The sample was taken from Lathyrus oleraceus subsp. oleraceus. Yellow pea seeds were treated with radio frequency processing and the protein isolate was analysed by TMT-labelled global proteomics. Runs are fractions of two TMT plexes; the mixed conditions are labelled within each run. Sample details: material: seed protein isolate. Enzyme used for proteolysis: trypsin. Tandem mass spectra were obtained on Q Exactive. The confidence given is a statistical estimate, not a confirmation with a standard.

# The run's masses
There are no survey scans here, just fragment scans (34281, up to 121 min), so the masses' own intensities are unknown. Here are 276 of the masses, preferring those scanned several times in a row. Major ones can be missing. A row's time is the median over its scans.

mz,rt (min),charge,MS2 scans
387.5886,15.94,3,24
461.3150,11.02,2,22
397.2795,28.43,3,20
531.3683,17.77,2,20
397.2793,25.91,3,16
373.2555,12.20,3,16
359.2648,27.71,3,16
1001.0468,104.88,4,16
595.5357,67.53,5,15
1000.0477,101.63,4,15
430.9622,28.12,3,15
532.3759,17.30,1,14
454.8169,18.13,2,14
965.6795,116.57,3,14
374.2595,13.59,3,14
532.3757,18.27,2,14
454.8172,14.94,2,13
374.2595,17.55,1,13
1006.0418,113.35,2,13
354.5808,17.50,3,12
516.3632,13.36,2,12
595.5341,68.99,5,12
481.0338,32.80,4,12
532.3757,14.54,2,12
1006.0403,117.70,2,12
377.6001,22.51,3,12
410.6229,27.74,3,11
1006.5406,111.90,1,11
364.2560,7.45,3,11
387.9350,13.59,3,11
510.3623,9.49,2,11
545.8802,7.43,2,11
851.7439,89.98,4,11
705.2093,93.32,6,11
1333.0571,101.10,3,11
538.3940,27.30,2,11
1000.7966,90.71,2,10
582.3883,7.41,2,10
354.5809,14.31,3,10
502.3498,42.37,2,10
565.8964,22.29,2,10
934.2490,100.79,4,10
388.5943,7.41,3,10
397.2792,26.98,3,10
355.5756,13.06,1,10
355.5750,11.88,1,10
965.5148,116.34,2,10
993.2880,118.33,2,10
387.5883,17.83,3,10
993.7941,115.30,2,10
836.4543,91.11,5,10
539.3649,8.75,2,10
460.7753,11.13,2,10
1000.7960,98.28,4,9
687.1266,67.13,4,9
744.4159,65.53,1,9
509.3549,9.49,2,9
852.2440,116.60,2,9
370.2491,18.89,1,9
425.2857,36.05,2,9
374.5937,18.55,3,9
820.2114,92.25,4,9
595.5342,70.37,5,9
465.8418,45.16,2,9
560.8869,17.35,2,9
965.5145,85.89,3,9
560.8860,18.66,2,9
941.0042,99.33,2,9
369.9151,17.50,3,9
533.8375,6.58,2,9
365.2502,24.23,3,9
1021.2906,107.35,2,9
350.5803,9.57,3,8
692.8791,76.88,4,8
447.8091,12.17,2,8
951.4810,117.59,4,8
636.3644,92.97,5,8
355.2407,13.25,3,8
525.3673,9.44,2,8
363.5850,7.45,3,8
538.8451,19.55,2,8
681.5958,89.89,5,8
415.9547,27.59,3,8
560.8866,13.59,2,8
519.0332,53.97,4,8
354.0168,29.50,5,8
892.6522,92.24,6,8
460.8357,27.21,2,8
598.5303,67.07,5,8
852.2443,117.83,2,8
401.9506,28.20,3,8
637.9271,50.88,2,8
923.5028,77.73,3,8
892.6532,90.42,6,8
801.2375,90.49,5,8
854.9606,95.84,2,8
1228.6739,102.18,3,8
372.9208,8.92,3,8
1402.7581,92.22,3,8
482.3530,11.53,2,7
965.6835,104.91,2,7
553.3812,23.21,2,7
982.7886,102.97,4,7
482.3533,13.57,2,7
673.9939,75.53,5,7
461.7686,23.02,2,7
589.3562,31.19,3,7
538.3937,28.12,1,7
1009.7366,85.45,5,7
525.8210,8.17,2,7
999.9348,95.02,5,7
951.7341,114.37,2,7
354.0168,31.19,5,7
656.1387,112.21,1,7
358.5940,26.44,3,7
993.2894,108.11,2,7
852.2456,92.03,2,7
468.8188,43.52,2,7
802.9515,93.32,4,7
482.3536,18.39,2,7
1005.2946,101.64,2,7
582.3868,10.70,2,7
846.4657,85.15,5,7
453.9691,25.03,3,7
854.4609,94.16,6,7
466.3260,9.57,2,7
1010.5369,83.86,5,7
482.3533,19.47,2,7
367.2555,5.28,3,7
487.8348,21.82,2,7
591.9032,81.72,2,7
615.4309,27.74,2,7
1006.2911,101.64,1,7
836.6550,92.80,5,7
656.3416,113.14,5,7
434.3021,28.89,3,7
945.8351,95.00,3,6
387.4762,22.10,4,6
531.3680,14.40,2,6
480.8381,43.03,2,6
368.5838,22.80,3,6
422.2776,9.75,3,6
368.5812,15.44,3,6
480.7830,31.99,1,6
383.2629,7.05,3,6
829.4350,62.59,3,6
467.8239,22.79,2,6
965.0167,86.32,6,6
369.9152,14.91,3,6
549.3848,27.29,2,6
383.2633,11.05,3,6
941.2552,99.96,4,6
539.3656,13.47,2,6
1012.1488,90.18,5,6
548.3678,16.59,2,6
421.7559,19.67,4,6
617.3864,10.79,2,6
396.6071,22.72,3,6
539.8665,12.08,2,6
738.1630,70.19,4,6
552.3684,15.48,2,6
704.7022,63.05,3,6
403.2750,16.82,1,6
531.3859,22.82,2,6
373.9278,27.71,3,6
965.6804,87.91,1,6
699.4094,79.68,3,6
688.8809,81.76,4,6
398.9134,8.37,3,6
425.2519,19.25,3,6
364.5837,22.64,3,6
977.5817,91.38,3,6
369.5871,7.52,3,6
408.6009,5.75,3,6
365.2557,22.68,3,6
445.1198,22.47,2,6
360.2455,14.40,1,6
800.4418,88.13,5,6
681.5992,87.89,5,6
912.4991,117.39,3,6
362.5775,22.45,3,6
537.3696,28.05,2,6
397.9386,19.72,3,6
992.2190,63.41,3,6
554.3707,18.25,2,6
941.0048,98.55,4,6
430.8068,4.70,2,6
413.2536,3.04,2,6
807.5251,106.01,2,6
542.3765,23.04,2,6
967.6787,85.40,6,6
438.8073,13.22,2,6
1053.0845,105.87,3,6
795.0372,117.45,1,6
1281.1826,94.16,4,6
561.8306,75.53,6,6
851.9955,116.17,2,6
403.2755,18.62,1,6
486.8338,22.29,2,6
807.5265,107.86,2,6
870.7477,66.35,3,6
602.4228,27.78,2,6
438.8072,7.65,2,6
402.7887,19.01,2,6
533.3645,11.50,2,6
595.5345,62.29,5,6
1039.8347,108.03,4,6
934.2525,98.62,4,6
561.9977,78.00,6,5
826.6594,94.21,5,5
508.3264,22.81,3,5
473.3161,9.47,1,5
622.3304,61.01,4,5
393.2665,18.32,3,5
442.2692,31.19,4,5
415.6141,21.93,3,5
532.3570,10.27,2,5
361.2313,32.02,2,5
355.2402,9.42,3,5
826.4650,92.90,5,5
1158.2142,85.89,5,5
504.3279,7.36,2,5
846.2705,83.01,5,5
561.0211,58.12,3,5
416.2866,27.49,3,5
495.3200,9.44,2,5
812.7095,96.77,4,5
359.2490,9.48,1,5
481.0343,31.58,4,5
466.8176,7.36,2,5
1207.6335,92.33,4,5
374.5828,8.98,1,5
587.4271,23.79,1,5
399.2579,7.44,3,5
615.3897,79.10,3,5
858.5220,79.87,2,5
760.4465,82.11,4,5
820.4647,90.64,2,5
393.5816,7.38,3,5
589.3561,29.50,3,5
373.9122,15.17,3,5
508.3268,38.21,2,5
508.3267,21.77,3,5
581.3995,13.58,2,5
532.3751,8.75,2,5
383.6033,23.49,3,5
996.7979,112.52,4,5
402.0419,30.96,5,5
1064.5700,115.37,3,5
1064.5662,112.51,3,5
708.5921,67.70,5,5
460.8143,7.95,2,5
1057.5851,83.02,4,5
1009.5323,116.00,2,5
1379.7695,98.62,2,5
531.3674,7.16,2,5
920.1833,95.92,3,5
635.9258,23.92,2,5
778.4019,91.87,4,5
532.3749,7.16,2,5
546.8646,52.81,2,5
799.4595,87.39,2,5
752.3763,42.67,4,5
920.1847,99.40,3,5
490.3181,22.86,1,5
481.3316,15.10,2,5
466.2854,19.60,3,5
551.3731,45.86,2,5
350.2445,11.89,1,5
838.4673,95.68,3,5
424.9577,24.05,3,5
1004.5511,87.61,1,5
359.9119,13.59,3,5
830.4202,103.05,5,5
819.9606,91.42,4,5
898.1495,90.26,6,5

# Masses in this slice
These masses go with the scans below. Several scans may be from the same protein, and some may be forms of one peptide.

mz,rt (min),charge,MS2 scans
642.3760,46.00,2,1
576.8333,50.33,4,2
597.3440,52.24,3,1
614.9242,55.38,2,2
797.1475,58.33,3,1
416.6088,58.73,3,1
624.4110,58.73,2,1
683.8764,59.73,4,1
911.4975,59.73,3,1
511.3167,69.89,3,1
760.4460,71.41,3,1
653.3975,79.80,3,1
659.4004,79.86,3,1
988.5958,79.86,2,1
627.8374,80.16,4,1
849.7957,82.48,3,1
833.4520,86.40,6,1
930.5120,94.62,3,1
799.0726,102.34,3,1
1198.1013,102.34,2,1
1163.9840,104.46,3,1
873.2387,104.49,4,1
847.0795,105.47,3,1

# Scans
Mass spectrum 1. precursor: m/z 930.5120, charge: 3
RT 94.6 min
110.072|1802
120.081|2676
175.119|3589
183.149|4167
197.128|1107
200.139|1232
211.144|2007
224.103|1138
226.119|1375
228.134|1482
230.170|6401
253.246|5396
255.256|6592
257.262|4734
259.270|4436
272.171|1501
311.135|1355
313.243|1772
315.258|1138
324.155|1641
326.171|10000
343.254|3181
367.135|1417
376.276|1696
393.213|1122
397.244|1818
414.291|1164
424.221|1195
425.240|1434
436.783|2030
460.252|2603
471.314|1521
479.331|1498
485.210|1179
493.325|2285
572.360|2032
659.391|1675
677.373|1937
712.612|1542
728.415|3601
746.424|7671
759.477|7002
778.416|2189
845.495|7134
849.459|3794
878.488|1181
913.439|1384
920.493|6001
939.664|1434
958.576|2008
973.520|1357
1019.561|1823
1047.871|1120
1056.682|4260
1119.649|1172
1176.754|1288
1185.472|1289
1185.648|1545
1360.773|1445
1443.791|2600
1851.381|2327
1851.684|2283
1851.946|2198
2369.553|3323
First choice: unassigned

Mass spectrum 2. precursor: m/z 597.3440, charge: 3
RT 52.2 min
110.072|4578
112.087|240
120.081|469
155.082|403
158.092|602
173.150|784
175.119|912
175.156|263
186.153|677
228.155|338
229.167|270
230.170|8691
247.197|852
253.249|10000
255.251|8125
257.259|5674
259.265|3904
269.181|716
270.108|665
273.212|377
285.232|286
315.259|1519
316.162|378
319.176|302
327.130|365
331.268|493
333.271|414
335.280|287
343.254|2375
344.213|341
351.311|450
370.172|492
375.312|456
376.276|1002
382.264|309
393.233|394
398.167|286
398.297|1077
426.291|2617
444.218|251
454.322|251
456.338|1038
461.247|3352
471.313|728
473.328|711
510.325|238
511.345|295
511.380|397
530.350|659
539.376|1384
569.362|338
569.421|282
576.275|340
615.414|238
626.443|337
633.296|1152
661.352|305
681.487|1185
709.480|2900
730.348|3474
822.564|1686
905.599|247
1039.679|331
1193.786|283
First choice: [+229.1629]-PVIGILTHPGDGATGR - confident
Marked peaks: whole tag (230.170), immonium H (110.072), y(8)+ (730.348), y(5)+ (461.247), b(5)+ (709.480), b(2)+ (426.291), b(6)+ (822.564), b(3)+ (539.376), a(5)+ (681.487), y(7)+ (633.296), a(2)+ (398.297), y(1)+ (175.119), internal-PGD (270.108), y(1)-NH3+ (158.092), a(3)+ (511.380), y(3)-NH3+ (316.162), internal-PGDG (327.130), y(6)+ (576.275), internal-PGDGA (398.167), y(5)-NH3+ (444.218), b(7)-H2O+ (905.599), immonium R-NH3 (112.087)

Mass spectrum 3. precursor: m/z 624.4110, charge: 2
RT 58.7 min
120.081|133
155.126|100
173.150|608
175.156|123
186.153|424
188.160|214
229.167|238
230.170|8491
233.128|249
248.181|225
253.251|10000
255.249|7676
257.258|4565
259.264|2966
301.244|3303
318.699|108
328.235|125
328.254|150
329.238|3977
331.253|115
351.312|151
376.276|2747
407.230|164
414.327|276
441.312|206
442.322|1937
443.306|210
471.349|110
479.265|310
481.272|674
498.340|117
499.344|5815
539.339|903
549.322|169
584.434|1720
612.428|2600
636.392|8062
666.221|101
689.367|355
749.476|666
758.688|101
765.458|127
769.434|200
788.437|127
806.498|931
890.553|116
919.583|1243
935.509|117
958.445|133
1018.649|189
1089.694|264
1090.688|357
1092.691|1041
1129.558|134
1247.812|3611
First choice: [+229.1629]-VLGLPYK[+229.1629] - confident
Marked peaks: whole tag (230.170), y(3)+ (636.392), b(3)+ (499.344), b(1)+ (329.238), precursor+ (1247.812), a(1)+ (301.244), y(1)+ (376.276), b(4)+ (612.428), b(2)+ (442.322), a(4)+ (584.434), y(6)+ (919.583), y(5)+ (806.498), y(2)+ (539.339), y(4)+ (749.476), a(2)+ (414.327), a(3)+ (471.349)

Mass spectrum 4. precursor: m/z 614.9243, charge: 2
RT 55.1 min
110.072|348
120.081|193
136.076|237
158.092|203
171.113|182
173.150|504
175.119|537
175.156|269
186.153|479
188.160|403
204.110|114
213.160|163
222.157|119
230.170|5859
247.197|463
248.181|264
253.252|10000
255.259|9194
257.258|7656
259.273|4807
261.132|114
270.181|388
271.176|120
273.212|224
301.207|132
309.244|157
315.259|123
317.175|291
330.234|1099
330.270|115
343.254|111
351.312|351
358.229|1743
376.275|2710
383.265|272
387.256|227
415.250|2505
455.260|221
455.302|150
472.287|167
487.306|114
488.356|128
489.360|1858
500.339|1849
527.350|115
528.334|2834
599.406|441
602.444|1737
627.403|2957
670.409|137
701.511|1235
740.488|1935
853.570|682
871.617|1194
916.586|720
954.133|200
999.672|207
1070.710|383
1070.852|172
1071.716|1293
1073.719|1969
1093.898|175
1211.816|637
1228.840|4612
First choice: [+229.1629]-QGIVLLK[+229.1629] - confident
Marked peaks: whole tag (230.170), precursor+ (1228.840), b(4)+ (627.403), b(3)+ (528.334), y(1)+ (376.275), b(2)+ (415.250), b(5)+ (740.488), y(2)+ (489.360), a(3)+ (500.339), b(1)+ (358.229), y(3)+ (602.444), y(4)+ (701.511), y(6)+ (871.617), a(1)+ (330.234), b(6)+ (853.570), a(4)+ (599.406), internal-GIV (270.181), internal-GIVL (383.265), a(2)+ (387.256)

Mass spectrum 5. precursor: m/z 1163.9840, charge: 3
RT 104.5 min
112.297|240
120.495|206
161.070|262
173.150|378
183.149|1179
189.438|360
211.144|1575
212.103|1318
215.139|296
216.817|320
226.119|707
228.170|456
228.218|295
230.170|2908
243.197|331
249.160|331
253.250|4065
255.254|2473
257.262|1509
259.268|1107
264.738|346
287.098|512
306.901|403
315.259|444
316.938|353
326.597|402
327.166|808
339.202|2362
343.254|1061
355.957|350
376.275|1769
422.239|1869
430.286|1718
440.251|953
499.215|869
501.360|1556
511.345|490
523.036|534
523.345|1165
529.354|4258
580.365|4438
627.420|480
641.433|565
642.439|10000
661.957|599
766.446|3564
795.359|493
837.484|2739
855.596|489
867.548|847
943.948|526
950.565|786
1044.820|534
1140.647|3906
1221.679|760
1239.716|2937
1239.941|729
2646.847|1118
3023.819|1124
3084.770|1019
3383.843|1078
First choice: [+229.1629]-ISVLPQTGDVPLQTLYSLNGDVIAWGFK[+229.1629] - confident
Marked peaks: b(4)+ (642.439), y(3)+ (580.365), b(3)+ (529.354), b(9)+ (1140.647), y(4)+ (766.446), b(10)+ (1239.716), whole tag (230.170), y(5)+ (837.484), internal-LPQ (339.202), y(1)+ (376.275), b(2)+ (430.286), internal-LP (211.144), a(3)+ (501.360), internal-LP-CO (183.149), y(2)+ (523.345), b(1)+ (343.254), internal-LPQT (440.251), internal-PQTGD (499.215), b(6)+ (867.548), internal-PQT (327.166), y(6)+ (950.565), y(9)+ (1221.679), internal-PQ (226.119), internal-NGD (287.098), b(3)-H2O+ (511.345), a(1)+ (315.259), internal-TL (215.139)

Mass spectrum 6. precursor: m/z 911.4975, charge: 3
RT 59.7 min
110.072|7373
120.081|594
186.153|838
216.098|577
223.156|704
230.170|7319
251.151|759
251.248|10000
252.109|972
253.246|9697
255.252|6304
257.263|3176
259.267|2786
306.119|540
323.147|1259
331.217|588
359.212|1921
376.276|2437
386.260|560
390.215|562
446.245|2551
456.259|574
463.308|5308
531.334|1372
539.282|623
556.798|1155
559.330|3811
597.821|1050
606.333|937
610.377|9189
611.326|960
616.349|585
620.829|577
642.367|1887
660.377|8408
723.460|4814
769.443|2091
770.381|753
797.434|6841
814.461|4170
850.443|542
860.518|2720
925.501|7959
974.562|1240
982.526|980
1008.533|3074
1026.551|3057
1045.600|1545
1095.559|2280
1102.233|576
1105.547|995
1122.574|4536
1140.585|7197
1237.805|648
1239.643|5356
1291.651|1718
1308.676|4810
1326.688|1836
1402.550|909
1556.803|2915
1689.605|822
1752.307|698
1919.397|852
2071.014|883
First choice: [+229.1629]-ESITHQTNVSFTIANHLFSK[+229.1629] - confident
Marked peaks: y(3)+ (610.377), b(4)+ (660.377), b(6)+ (925.501), immonium H (110.072), whole tag (230.170), b(8)+ (1140.585), b(5)+ (797.434), b(9)+ (1239.643), y(2)+ (463.308), y(4)+ (723.460), b(10)-H2O+ (1308.676), b(8)-H2O+ (1122.574), b(3)+ (559.330), b(7)-H2O+ (1008.533), b(7)+ (1026.551), b(12)-H2O+ (1556.803), y(5)+ (860.518), b(2)+ (446.245), y(1)+ (376.276), a(5)+ (769.443), b(1)+ (359.212), b(4)-H2O+ (642.367), b(10)+ (1326.688), y(7)+ (1045.600), a(3)+ (531.334), internal-ANH (323.147), y(6)+ (974.562), internal-NH (252.109), b(9)-H2O++ (611.326), internal-HL (251.151), y(2)-H2O++ (223.156), immonium F (120.081), a(1)+ (331.217), internal-TN (216.098), b(5)-H2O++ (390.215)

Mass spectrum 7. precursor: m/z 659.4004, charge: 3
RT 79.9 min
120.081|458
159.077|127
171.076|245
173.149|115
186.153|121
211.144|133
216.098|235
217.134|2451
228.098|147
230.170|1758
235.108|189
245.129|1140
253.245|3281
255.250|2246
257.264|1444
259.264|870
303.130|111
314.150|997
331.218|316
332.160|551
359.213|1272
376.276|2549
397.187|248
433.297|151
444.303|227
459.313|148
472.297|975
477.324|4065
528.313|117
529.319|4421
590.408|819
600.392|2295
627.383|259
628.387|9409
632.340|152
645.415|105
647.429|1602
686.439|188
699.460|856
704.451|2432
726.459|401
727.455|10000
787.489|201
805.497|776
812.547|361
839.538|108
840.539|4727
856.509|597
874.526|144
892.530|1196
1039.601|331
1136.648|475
First choice: [+229.1629]-ELGVVLPFSTGGLTK[+229.1629] - confident
Marked peaks: b(5)+ (727.455), b(4)+ (628.387), b(6)+ (840.539), b(3)+ (529.319), y(2)+ (477.324), y(1)+ (376.276), internal-PF-CO (217.134), y(5)+ (704.451), a(4)+ (600.392), whole tag (230.170), y(4)+ (647.429), b(1)+ (359.213), y(7)+ (892.530), internal-PF (245.129), internal-PFS-H2O (314.150), b(2)+ (472.297), a(5)+ (699.460), y(3)+ (590.408), y(6)+ (805.497), internal-PFS (332.160), y(9)+ (1136.648), immonium F (120.081), a(6)+ (812.547), y(8)+ (1039.601), a(1)+ (331.218), internal-TGG (216.098), a(2)+ (444.303), y(6)-H2O+ (787.489), internal-FS (235.108), y(5)-H2O+ (686.439), y(2)-H2O+ (459.313), y(7)-H2O+ (874.526), internal-LP (211.144), internal-TG (159.077), internal-STGG (303.130)

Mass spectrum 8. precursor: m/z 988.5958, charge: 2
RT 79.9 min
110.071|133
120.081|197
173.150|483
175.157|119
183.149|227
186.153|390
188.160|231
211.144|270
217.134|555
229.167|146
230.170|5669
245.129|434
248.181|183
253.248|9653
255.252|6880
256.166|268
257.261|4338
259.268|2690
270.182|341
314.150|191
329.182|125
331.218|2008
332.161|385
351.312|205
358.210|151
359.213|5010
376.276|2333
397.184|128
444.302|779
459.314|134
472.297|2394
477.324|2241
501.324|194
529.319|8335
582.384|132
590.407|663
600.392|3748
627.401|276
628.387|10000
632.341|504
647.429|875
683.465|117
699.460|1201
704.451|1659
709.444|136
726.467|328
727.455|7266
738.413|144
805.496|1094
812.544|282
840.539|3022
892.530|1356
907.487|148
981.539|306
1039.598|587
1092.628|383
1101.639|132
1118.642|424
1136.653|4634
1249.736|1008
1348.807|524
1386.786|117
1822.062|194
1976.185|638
The same neutral mass as scan 7, at another charge and at about the same time. Recurring here: that scan's y(2)+, y(3)+, y(4)+, y(5)+, y(6)+, y(7)+, y(8)+ and y(9)+.
First choice: [+229.1629]-ELGVVLPFSTGGLTK[+229.1629] - confident
Marked peaks: b(4)+ (628.387), b(3)+ (529.319), b(5)+ (727.455), whole tag (230.170), b(1)+ (359.213), y(9)+ (1136.653), a(4)+ (600.392), b(6)+ (840.539), b(2)+ (472.297), y(1)+ (376.276), y(2)+ (477.324), a(1)+ (331.218), y(5)+ (704.451), y(7)+ (892.530), a(5)+ (699.460), y(6)+ (805.496), y(10)+ (1249.736), y(4)+ (647.429), a(2)+ (444.302), y(3)+ (590.407), precursor+ (1976.185), y(8)+ (1039.598), internal-PF-CO (217.134), y(11)+ (1348.807), internal-PF (245.129), y(9)-H2O+ (1118.642), internal-PFS (332.161), internal-LGV (270.182), a(6)+ (812.544), internal-LP (211.144), internal-GVV (256.166), internal-LP-CO (183.149), immonium F (120.081), a(3)+ (501.324), internal-PFS-H2O (314.150), internal-LPF (358.210), b(5)-H2O+ (709.444), y(2)-H2O+ (459.314), internal-TGGL (329.182), b(12)+ (1386.786)

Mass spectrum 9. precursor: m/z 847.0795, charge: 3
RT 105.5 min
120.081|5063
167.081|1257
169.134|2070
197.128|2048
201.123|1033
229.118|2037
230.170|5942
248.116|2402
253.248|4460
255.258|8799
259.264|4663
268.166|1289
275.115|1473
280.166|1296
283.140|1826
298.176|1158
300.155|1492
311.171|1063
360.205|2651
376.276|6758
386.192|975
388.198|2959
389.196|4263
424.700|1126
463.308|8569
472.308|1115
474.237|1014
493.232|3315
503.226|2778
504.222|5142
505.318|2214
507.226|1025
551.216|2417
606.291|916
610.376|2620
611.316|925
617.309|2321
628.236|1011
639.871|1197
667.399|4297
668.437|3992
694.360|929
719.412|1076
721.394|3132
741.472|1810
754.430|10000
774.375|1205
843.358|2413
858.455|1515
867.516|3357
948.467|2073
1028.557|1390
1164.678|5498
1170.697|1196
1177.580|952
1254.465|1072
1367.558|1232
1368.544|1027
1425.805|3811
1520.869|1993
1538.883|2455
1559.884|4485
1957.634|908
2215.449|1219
First choice: [+229.1629]-M[+15.9949]EPPASSSTATAPSNPRSYWR picked at isotope +1 - doubtful or [+229.1629]-GAC[+45.9877]VQNVLDSVMSALLEDQNR picked at isotope +2 - doubtful or [+229.1629]-GAC[+45.9877]VQN[+0.9840]VLDSVMSALLEDQNR picked at isotope +1 - doubtful
Marked peaks, assuming the first: whole tag (230.170), y(10)++ (617.309), y(3)-NH3+ (507.226), y(12)-H2O++ (694.360)

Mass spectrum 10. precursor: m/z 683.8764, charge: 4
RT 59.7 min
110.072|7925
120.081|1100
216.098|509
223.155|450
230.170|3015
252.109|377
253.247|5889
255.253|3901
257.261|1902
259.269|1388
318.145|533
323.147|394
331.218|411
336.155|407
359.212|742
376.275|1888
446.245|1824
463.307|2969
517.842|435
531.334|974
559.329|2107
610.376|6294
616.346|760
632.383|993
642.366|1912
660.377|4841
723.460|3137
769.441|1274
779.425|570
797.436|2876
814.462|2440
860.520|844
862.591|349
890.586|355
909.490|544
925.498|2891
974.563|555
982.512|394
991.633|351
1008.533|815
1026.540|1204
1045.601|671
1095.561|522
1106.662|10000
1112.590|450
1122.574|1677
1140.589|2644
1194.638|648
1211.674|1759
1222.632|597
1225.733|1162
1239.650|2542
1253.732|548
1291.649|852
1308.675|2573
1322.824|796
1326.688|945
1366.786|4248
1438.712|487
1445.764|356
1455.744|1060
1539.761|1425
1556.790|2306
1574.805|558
The same neutral mass as scan 6, in a different charge state and at about the same time. The peaks in common include that scan's b(10)+, y(1)+, y(2)+, y(3)+, y(4)+, y(5)+, y(6)+ and y(7)+.
First choice: [+229.1629]-ESITHQTNVSFTIANHLFSK[+229.1629] - confident
Marked peaks: immonium H (110.072), y(3)+ (610.376), b(4)+ (660.377), y(4)+ (723.460), whole tag (230.170), y(2)+ (463.307), b(6)+ (925.498), b(5)+ (797.436), b(8)+ (1140.589), b(10)-H2O+ (1308.675), b(9)+ (1239.650), b(12)-H2O+ (1556.790), b(3)+ (559.329), b(4)-H2O+ (642.366), y(1)+ (376.275), b(2)+ (446.245), b(8)-H2O+ (1122.574), a(5)+ (769.441), b(7)+ (1026.540), immonium F (120.081), b(11)-H2O+ (1455.744), a(4)+ (632.383), a(3)+ (531.334), b(10)+ (1326.688), y(5)+ (860.520), b(7)-H2O+ (1008.533), b(1)+ (359.212), y(7)+ (1045.601), b(9)-NH3+ (1222.632), b(5)-H2O+ (779.425), b(12)+ (1574.805), y(6)+ (974.563), internal-SFT-H2O (318.145), internal-TN (216.098), y(2)-H2O++ (223.155), a(8)+ (1112.590), a(1)+ (331.218), internal-SFT (336.155), internal-ANH (323.147), internal-NH (252.109)

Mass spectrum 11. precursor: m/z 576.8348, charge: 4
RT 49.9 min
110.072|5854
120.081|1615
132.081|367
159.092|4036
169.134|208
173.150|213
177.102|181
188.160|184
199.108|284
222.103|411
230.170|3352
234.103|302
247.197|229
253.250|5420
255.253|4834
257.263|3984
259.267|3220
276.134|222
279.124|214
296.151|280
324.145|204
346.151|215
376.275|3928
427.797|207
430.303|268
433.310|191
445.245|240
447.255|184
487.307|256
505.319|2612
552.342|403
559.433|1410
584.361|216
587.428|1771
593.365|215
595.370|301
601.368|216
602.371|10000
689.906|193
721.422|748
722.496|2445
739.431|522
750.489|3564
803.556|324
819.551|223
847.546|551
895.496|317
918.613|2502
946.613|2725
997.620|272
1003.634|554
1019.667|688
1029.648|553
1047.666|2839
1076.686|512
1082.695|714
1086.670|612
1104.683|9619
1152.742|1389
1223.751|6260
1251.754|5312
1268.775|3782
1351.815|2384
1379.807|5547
First choice: [+229.1629]-K[+229.1629]YPVTGFQWHPEK[+229.1629] - confident
Marked peaks: y(3)+ (602.371), b(6)+ (1104.683), a(7)+ (1223.751), immonium H (110.072), b(8)+ (1379.807), b(7)+ (1251.754), immonium W (159.092), y(1)+ (376.275), b(2)+ (750.489), whole tag (230.170), b(5)+ (1047.666), b(4)+ (946.613), y(2)+ (505.319), a(4)+ (918.613), a(2)+ (722.496), a(8)+ (1351.815), b(1)+ (587.428), immonium F (120.081), a(1)+ (559.433), y(4)-H2O+ (721.422), a(5)+ (1019.667), b(6)-H2O+ (1086.670), b(5)-H2O+ (1029.648), b(3)+ (847.546), y(4)+ (739.431), a(6)+ (1076.686), internal-WH-CO (296.151), y(2)-H2O+ (487.307), a(3)+ (819.551), internal-FQ (276.134), y(3)-H2O+ (584.361), internal-WH (324.145)

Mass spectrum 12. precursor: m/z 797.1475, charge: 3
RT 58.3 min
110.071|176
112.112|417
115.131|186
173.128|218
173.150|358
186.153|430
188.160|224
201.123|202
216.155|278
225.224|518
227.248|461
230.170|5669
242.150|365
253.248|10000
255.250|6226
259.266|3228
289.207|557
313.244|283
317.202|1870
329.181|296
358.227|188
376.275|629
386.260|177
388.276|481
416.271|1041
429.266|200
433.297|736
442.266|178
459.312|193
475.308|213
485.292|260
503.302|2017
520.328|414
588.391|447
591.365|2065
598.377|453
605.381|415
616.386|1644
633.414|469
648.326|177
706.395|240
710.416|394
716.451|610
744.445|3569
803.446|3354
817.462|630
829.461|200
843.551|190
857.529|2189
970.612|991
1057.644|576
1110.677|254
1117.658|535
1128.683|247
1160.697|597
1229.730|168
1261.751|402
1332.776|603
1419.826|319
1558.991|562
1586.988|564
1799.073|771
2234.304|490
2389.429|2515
First choice: [+229.1629]-SVSLQLISATK[+229.1629]PDASGK[+229.1629] - leaning
Marked peaks: whole tag (230.170), b(5)+ (744.445), y(6)+ (803.446), precursor+ (2389.429), b(6)+ (857.529), y(4)+ (591.365), b(3)+ (503.302), b(1)+ (317.202), b(4)+ (616.386), b(2)+ (416.271), b(7)+ (970.612), b(13)+ (1799.073), y(2)+ (433.297), y(1)+ (376.275), a(5)+ (716.451), y(9)+ (1332.776), y(7)+ (1160.697), b(8)+ (1057.644), b(11)+ (1586.988), a(11)+ (1558.991), a(1)+ (289.207), a(2)+ (388.276), b(4)-H2O+ (598.377), a(4)+ (588.391), y(3)+ (520.328), y(8)+ (1261.751), y(10)++ (710.416), internal-LQ (242.150), y(10)+ (1419.826), internal-SLQ (329.181), b(3)-H2O+ (485.292), b(9)-H2O+ (1110.677), b(9)+ (1128.683), y(5)+ (706.395), internal-SL-CO (173.128), a(3)+ (475.308), internal-SL (201.123), internal-TK[+229.1629] (459.312), internal-SLQL (442.266), b(10)+ (1229.730)

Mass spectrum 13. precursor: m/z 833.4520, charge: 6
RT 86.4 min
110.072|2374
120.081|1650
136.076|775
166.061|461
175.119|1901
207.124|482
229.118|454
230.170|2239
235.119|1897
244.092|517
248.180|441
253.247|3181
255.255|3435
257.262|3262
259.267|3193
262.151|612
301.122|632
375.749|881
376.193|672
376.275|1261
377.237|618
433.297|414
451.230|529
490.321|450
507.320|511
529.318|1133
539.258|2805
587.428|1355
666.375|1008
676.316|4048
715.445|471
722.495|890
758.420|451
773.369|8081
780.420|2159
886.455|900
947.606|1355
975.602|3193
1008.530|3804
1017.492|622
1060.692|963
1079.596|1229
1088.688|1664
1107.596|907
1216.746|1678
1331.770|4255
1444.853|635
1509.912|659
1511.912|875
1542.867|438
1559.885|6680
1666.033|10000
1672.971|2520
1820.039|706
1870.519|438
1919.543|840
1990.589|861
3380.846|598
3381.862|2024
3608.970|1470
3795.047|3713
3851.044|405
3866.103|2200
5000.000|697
First choice: unidentified

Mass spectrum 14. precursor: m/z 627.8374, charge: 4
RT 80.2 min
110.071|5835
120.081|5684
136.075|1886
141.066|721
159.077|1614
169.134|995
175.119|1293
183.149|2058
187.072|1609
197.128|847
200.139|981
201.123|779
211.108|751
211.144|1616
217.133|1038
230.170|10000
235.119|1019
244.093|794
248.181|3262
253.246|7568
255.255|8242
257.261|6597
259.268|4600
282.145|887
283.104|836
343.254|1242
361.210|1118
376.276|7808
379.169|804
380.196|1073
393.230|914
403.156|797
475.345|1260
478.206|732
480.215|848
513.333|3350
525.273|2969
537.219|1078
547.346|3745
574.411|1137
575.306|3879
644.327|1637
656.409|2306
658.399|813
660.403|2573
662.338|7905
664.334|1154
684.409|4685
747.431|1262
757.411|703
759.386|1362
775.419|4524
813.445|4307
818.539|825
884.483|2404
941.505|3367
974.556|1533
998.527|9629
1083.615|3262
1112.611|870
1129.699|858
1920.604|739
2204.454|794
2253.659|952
First choice: [+229.1629]-MVDSLVGQNLC[+45.9877]VSNIFHK[+229.1629] - fairly confident
Marked peaks: whole tag (230.170), b(4)+ (662.338), y(1)+ (376.276), immonium H (110.071), immonium F (120.081), b(5)+ (775.419), b(3)+ (575.306), y(2)+ (513.333), y(3)+ (660.403), b(4)-H2O+ (644.327), y(6)+ (974.556), a(5)+ (747.431), b(1)+ (361.210), b(5)-H2O+ (757.411)

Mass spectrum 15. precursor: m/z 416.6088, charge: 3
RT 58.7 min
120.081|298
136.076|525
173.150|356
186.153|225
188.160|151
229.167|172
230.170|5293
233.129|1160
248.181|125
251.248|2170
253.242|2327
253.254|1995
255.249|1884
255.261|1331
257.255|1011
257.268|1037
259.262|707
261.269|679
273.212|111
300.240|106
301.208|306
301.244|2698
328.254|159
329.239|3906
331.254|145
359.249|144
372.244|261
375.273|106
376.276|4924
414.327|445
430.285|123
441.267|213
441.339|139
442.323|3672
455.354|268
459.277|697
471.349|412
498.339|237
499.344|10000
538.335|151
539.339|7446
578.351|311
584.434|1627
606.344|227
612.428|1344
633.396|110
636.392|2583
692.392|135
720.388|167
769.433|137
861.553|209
Same neutral mass as scan 3, at another charge and at about the same time. The peaks in common include scan 3's b(1)+, b(2)+, b(3)+, b(4)+, y(1)+, y(2)+ and y(3)+.
First choice: [+229.1629]-VLGLPYK[+229.1629] - confident
Marked peaks: b(3)+ (499.344), y(2)+ (539.339), whole tag (230.170), y(1)+ (376.276), b(1)+ (329.239), b(2)+ (442.323), a(1)+ (301.244), y(3)+ (636.392), a(4)+ (584.434), b(4)+ (612.428), immonium Y (136.076), a(2)+ (414.327), a(3)+ (471.349), y(1)-NH3+ (359.249)

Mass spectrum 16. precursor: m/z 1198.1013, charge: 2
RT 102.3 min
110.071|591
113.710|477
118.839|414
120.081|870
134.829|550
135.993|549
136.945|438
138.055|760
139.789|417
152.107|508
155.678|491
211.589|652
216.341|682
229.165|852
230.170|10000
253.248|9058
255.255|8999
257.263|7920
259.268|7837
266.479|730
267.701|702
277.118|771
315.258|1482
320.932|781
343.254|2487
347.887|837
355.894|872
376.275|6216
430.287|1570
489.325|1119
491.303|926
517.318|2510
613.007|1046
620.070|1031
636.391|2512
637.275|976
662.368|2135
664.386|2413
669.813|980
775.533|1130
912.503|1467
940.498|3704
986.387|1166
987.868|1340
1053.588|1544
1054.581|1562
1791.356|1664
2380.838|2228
First choice: [+229.1629]-LSSFFEILTTC[+45.9877]TDGNDK[+229.1629] - fairly confident
Marked peaks: whole tag (230.170), y(1)+ (376.275), b(6)+ (940.498), a(4)+ (636.391), b(3)+ (517.318), b(1)+ (343.254), b(4)+ (664.386), y(4)+ (662.368), b(2)+ (430.287), b(7)+ (1053.588), a(1)+ (315.258), a(6)+ (912.503), a(3)+ (489.325), y(2)+ (491.303), immonium F (120.081)

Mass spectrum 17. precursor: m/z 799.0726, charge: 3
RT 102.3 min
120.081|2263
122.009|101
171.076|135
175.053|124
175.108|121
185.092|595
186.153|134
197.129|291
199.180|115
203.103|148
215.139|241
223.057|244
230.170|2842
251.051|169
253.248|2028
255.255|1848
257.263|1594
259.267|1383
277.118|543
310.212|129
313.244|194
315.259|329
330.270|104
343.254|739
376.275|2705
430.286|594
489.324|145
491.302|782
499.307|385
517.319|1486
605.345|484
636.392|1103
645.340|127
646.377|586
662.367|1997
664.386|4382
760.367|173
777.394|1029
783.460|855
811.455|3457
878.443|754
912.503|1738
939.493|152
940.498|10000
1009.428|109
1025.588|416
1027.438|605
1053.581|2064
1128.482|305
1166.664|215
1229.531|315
The same neutral mass as scan 16, in a different charge state and at about the same time. Recurring here: that scan's b(2)+, b(3)+, b(4)+, b(6)+, b(7)+, y(1)+, y(2)+ and y(4)+.
First choice: [+229.1629]-LSSFFEILTTC[+45.9877]TDGNDK[+229.1629] - fairly confident
Marked peaks: b(6)+ (940.498), b(4)+ (664.386), b(5)+ (811.455), whole tag (230.170), y(1)+ (376.275), immonium F (120.081), b(7)+ (1053.581), y(4)+ (662.367), a(6)+ (912.503), b(3)+ (517.319), a(4)+ (636.392), y(5)+ (777.394), a(5)+ (783.460), y(2)+ (491.302), y(6)+ (878.443), b(1)+ (343.254), y(7)+ (1027.438), internal-TT-H2O (185.092), b(2)+ (430.286), b(4)-H2O+ (646.377), internal-FE (277.118), y(3)+ (605.345), a(7)+ (1025.588), b(3)-H2O+ (499.307), a(1)+ (315.259), y(9)+ (1229.531), y(8)+ (1128.482), internal-LT-H2O (197.129), internal-TC[+45.9877]-CO (223.057), internal-LT (215.139), b(8)+ (1166.664), y(5)-NH3+ (760.367), internal-TC[+45.9877] (251.051), internal-TT (203.103), a(3)+ (489.324), y(4)-NH3+ (645.340), internal-TT-CO (175.108), y(7)-H2O+ (1009.428)

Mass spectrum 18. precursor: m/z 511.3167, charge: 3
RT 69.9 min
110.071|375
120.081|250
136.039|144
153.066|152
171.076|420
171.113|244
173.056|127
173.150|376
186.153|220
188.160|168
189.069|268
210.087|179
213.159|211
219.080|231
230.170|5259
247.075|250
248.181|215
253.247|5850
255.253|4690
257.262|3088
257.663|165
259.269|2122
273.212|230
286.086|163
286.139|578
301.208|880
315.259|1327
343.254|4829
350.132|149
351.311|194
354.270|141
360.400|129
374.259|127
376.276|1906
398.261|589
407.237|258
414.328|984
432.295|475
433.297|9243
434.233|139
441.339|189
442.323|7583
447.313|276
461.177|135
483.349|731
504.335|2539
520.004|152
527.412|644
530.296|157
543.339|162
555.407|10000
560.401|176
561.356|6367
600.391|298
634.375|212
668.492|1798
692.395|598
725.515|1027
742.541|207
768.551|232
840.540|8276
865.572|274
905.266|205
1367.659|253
First choice: [+229.1629]-LVLLGDMGAGK[+229.1629] - confident
Marked peaks: b(3)+ (555.407), y(2)+ (433.297), b(6)+ (840.540), b(2)+ (442.323), y(4)+ (561.356), whole tag (230.170), b(1)+ (343.254), y(3)+ (504.335), y(1)+ (376.276), b(4)+ (668.492), a(1)+ (315.259), b(5)+ (725.515), a(2)+ (414.328), a(3)+ (527.412), y(5)+ (692.395), internal-LGD (286.139), internal-MG (189.069), internal-DM (247.075), internal-LG (171.113), internal-DM-CO (219.080), internal-VL (213.159), internal-GD (173.056)

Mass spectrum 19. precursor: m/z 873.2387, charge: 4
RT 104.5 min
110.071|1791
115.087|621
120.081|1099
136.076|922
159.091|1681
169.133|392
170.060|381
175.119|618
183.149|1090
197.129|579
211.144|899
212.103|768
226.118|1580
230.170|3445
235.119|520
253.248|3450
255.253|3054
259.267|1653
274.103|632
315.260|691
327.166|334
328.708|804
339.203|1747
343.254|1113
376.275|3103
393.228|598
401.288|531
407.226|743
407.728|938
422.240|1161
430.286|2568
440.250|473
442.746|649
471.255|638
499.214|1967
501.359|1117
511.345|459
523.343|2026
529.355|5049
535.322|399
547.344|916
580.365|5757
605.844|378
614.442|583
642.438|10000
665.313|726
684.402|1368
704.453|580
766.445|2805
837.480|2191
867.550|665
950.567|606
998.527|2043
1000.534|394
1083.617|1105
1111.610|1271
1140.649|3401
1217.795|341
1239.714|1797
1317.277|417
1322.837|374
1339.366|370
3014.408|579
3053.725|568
The same neutral mass as scan 5, at another charge and at about the same time. Shared peaks include scan 5's b(9)+, b(10)+, y(1)+, y(2)+, y(3)+, y(4)+, y(5)+ and y(6)+.
First choice: [+229.1629]-ISVLPQTGDVPLQTLYSLNGDVIAWGFK[+229.1629] - fairly confident
Marked peaks: b(4)+ (642.438), y(3)+ (580.365), b(3)+ (529.355), whole tag (230.170), b(9)+ (1140.649), y(1)+ (376.275), y(4)+ (766.445), b(2)+ (430.286), y(5)+ (837.480), y(2)+ (523.343), internal-PQTGD (499.214), b(10)+ (1239.714), internal-LPQ (339.203), immonium W (159.091), internal-PQ (226.118), a(3)+ (501.359), b(1)+ (343.254), immonium F (120.081), internal-LP-CO (183.149), immonium Y (136.076), internal-LP (211.144), a(1)+ (315.260), b(6)+ (867.550), internal-TGD (274.103), y(6)+ (950.567), a(4)+ (614.442), internal-VP (197.129), internal-LPQT (440.250), b(3)-H2O+ (511.345), internal-VP-CO (169.133), internal-PQT (327.166)

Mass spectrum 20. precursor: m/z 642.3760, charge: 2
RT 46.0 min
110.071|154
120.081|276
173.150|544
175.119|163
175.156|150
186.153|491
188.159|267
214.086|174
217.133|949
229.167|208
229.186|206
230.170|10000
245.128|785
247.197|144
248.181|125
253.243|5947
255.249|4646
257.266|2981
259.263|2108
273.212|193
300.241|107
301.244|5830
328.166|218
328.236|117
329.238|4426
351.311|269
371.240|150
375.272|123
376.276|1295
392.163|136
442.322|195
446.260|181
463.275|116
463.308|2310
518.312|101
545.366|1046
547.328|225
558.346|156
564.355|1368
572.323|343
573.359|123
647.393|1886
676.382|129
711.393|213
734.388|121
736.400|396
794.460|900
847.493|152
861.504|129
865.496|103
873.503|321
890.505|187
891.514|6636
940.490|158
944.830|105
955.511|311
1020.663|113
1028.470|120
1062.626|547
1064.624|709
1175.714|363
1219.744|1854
First choice: [+229.1629]-VPFM[+15.9949]TSK[+229.1629] - confident
Marked peaks: whole tag (230.170), y(6)-CH4SO+ (891.514), a(1)+ (301.244), b(1)+ (329.238), y(2)+ (463.308), y(4)-CH4SO+ (647.393), y(3)+ (564.355), y(1)+ (376.276), a(3)+ (545.366), y(5)-CH4SO+ (794.460), y(6)+ (955.511), immonium F (120.081), y(3)-NH3+ (547.328), y(4)+ (711.393), internal-PFM[+15.9949] (392.163), b(3)+ (573.359)

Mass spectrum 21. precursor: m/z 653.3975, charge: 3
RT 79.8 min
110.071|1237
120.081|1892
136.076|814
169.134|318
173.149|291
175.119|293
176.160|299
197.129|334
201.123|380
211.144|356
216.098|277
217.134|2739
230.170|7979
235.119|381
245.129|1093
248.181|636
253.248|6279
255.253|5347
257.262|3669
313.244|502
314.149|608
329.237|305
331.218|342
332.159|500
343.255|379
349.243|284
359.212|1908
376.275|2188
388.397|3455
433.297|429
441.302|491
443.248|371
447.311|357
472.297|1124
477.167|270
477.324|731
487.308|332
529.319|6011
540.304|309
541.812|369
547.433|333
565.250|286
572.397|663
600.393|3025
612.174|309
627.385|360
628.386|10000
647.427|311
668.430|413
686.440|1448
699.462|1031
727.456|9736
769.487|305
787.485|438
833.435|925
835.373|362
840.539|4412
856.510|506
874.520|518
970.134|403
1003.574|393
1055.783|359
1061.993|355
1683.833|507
First choice: unassigned

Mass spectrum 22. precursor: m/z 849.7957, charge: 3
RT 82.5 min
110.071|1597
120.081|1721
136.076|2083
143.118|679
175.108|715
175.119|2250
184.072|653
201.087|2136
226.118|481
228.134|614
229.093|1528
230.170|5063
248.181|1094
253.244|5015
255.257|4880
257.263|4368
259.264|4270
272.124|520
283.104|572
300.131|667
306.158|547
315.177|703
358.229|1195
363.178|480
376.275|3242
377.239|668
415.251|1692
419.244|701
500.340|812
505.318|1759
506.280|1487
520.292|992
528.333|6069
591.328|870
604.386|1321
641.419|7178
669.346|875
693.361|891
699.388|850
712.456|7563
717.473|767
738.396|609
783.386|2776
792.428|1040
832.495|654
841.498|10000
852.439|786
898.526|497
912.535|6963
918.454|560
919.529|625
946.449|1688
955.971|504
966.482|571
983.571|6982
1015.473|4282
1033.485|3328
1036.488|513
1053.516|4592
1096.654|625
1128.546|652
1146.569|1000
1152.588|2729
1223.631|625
First choice: [+229.1629]-QGLIAEAAINNAVSNNFATLMR - confident
Marked peaks: b(6)+ (841.498), b(5)+ (712.456), b(4)+ (641.419), b(8)+ (983.571), b(7)+ (912.535), b(3)+ (528.333), whole tag (230.170), y(9)+ (1053.516), y(10)+ (1152.588), y(1)+ (175.119), internal-AE (201.087), immonium F (120.081), b(2)+ (415.251), internal-NN (229.093), b(1)+ (358.229), y(4)+ (520.292), y(5)+ (591.328), a(3)+ (500.340), y(7)+ (852.439), y(3)+ (419.244), internal-NNA (300.131), y(11)+ (1223.631), b(9)+ (1096.654), internal-IN (228.134), y(6)+ (738.396), y(8)+ (966.482), y(17)++ (918.454), y(2)+ (306.158), internal-AEA (272.124), y(9)-NH3+ (1036.488)

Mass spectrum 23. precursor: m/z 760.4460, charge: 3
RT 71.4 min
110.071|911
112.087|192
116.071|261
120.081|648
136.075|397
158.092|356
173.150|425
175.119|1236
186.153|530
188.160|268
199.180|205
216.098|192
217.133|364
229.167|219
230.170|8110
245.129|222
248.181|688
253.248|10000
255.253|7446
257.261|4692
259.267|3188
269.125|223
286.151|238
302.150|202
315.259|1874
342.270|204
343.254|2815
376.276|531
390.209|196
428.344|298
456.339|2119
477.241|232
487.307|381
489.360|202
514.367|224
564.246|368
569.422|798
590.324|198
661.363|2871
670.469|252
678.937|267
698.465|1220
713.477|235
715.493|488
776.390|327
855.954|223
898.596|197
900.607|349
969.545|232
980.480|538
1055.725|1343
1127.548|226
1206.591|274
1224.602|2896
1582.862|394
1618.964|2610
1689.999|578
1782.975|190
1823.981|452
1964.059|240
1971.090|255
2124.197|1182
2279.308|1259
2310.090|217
First choice: [+229.1629]-IIIEK[+229.1629]PFGFDALSSQR - confident
Marked peaks: whole tag (230.170), y(11)+ (1224.602), y(6)+ (661.363), b(1)+ (343.254), b(10)+ (1618.964), b(2)+ (456.339), a(1)+ (315.259), b(5)+ (1055.725), precursor+ (2279.308), y(1)+ (175.119), b(4)+ (698.465), b(3)+ (569.422), immonium F (120.081), b(11)+ (1689.999), y(9)+ (980.480), y(14)+ (1823.981), internal-PFGFD (564.246), y(1)-NH3+ (158.092), y(7)+ (776.390), a(2)+ (428.344), y(11)-H2O+ (1206.591), b(8)++ (678.937), a(4)+ (670.469), y(2)-NH3+ (286.151), internal-IIEK[+229.1629] (713.477), y(4)+ (477.241), y(10)+ (1127.548), y(13)++ (855.954), internal-PFG (302.150), y(5)+ (590.324), y(3)+ (390.209), immonium R-NH3 (112.087)

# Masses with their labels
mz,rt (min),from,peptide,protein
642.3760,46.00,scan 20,[+229.1629]-VPFM[+15.9949]TSK[+229.1629],Serpin domain-containing protein (A0A9D4WMC9)
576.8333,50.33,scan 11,[+229.1629]-K[+229.1629]YPVTGFQWHPEK[+229.1629],folate gamma-glutamyl hydrolase (A0A9D4X0Z7)
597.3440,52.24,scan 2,[+229.1629]-PVIGILTHPGDGATGR,folate gamma-glutamyl hydrolase (A0A9D4X0Z7)
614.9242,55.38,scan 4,[+229.1629]-QGIVLLK[+229.1629],Fibronectin type III-like domain-containing protein (A0A9D4VME1)
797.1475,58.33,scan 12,[+229.1629]-SVSLQLISATK[+229.1629]PDASGK[+229.1629] (uncertain),-
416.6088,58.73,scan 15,[+229.1629]-VLGLPYK[+229.1629],Serpin domain-containing protein (A0A9D4WMC9)
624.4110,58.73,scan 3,[+229.1629]-VLGLPYK[+229.1629],Serpin domain-containing protein (A0A9D4WMC9)
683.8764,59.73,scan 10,[+229.1629]-ESITHQTNVSFTIANHLFSK[+229.1629],Serpin domain-containing protein (A0A9D4WMC9)
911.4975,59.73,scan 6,[+229.1629]-ESITHQTNVSFTIANHLFSK[+229.1629],Serpin domain-containing protein (A0A9D4WMC9)
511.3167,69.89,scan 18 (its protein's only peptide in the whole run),[+229.1629]-LVLLGDMGAGK[+229.1629],Ras- protein rhn1 (A0A9D4YDI4) (rests on one peptide)
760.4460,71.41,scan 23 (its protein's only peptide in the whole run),[+229.1629]-IIIEK[+229.1629]PFGFDALSSQR,Glucose-6-phosphate 1-dehydrogenase (A0A9D5AZA6) (rests on one peptide)
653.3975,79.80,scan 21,no label,-
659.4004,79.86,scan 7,[+229.1629]-ELGVVLPFSTGGLTK[+229.1629],Serpin domain-containing protein (A0A9D4WMC9)
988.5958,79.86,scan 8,[+229.1629]-ELGVVLPFSTGGLTK[+229.1629],Serpin domain-containing protein (A0A9D4WMC9)
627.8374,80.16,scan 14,[+229.1629]-MVDSLVGQNLC[+45.9877]VSNIFHK[+229.1629],Serpin domain-containing protein (A0A9D4WMC9)
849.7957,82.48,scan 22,[+229.1629]-QGLIAEAAINNAVSNNFATLMR,Fibronectin type III-like domain-containing protein (A0A9D4VME1)
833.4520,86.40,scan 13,no label,-
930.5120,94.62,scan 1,no label,-
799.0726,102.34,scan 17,[+229.1629]-LSSFFEILTTC[+45.9877]TDGNDK[+229.1629],folate gamma-glutamyl hydrolase (A0A9D4X0Z7)
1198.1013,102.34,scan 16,[+229.1629]-LSSFFEILTTC[+45.9877]TDGNDK[+229.1629],folate gamma-glutamyl hydrolase (A0A9D4X0Z7)
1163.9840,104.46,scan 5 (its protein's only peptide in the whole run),[+229.1629]-ISVLPQTGDVPLQTLYSLNGDVIAWGFK[+229.1629],DUF642 domain-containing protein (A0A9D4WXS4) (rests on one peptide)
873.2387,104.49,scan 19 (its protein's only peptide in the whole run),[+229.1629]-ISVLPQTGDVPLQTLYSLNGDVIAWGFK[+229.1629],DUF642 domain-containing protein (A0A9D4WXS4) (rests on one peptide)
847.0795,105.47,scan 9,[+229.1629]-M[+15.9949]EPPASSSTATAPSNPRSYWR picked at isotope +1 (only a guess),-

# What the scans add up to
- Scans 2, 11, 16 and 17: 3 peptides of folate gamma-glutamyl hydrolase (KIW84_056597, A0A9D4X0Z7). These scans cover residues 48-63, 227-243 and 253-265 of its 335 residues.
- Scans 3, 6, 7, 8, 10, 14, 15 and 20: 5 peptides of Serpin domain-containing protein (KIW84_051541, A0A9D4WMC9). These scans cover residues 5-24, 202-208, 221-227 and 295-327 of its 390 residues.
- Scans 4 and 22: 2 peptides of Fibronectin type III-like domain-containing protein (KIW84_072478, A0A9D4VME1). These scans cover residues 347-368 and 404-410 of its 771 residues.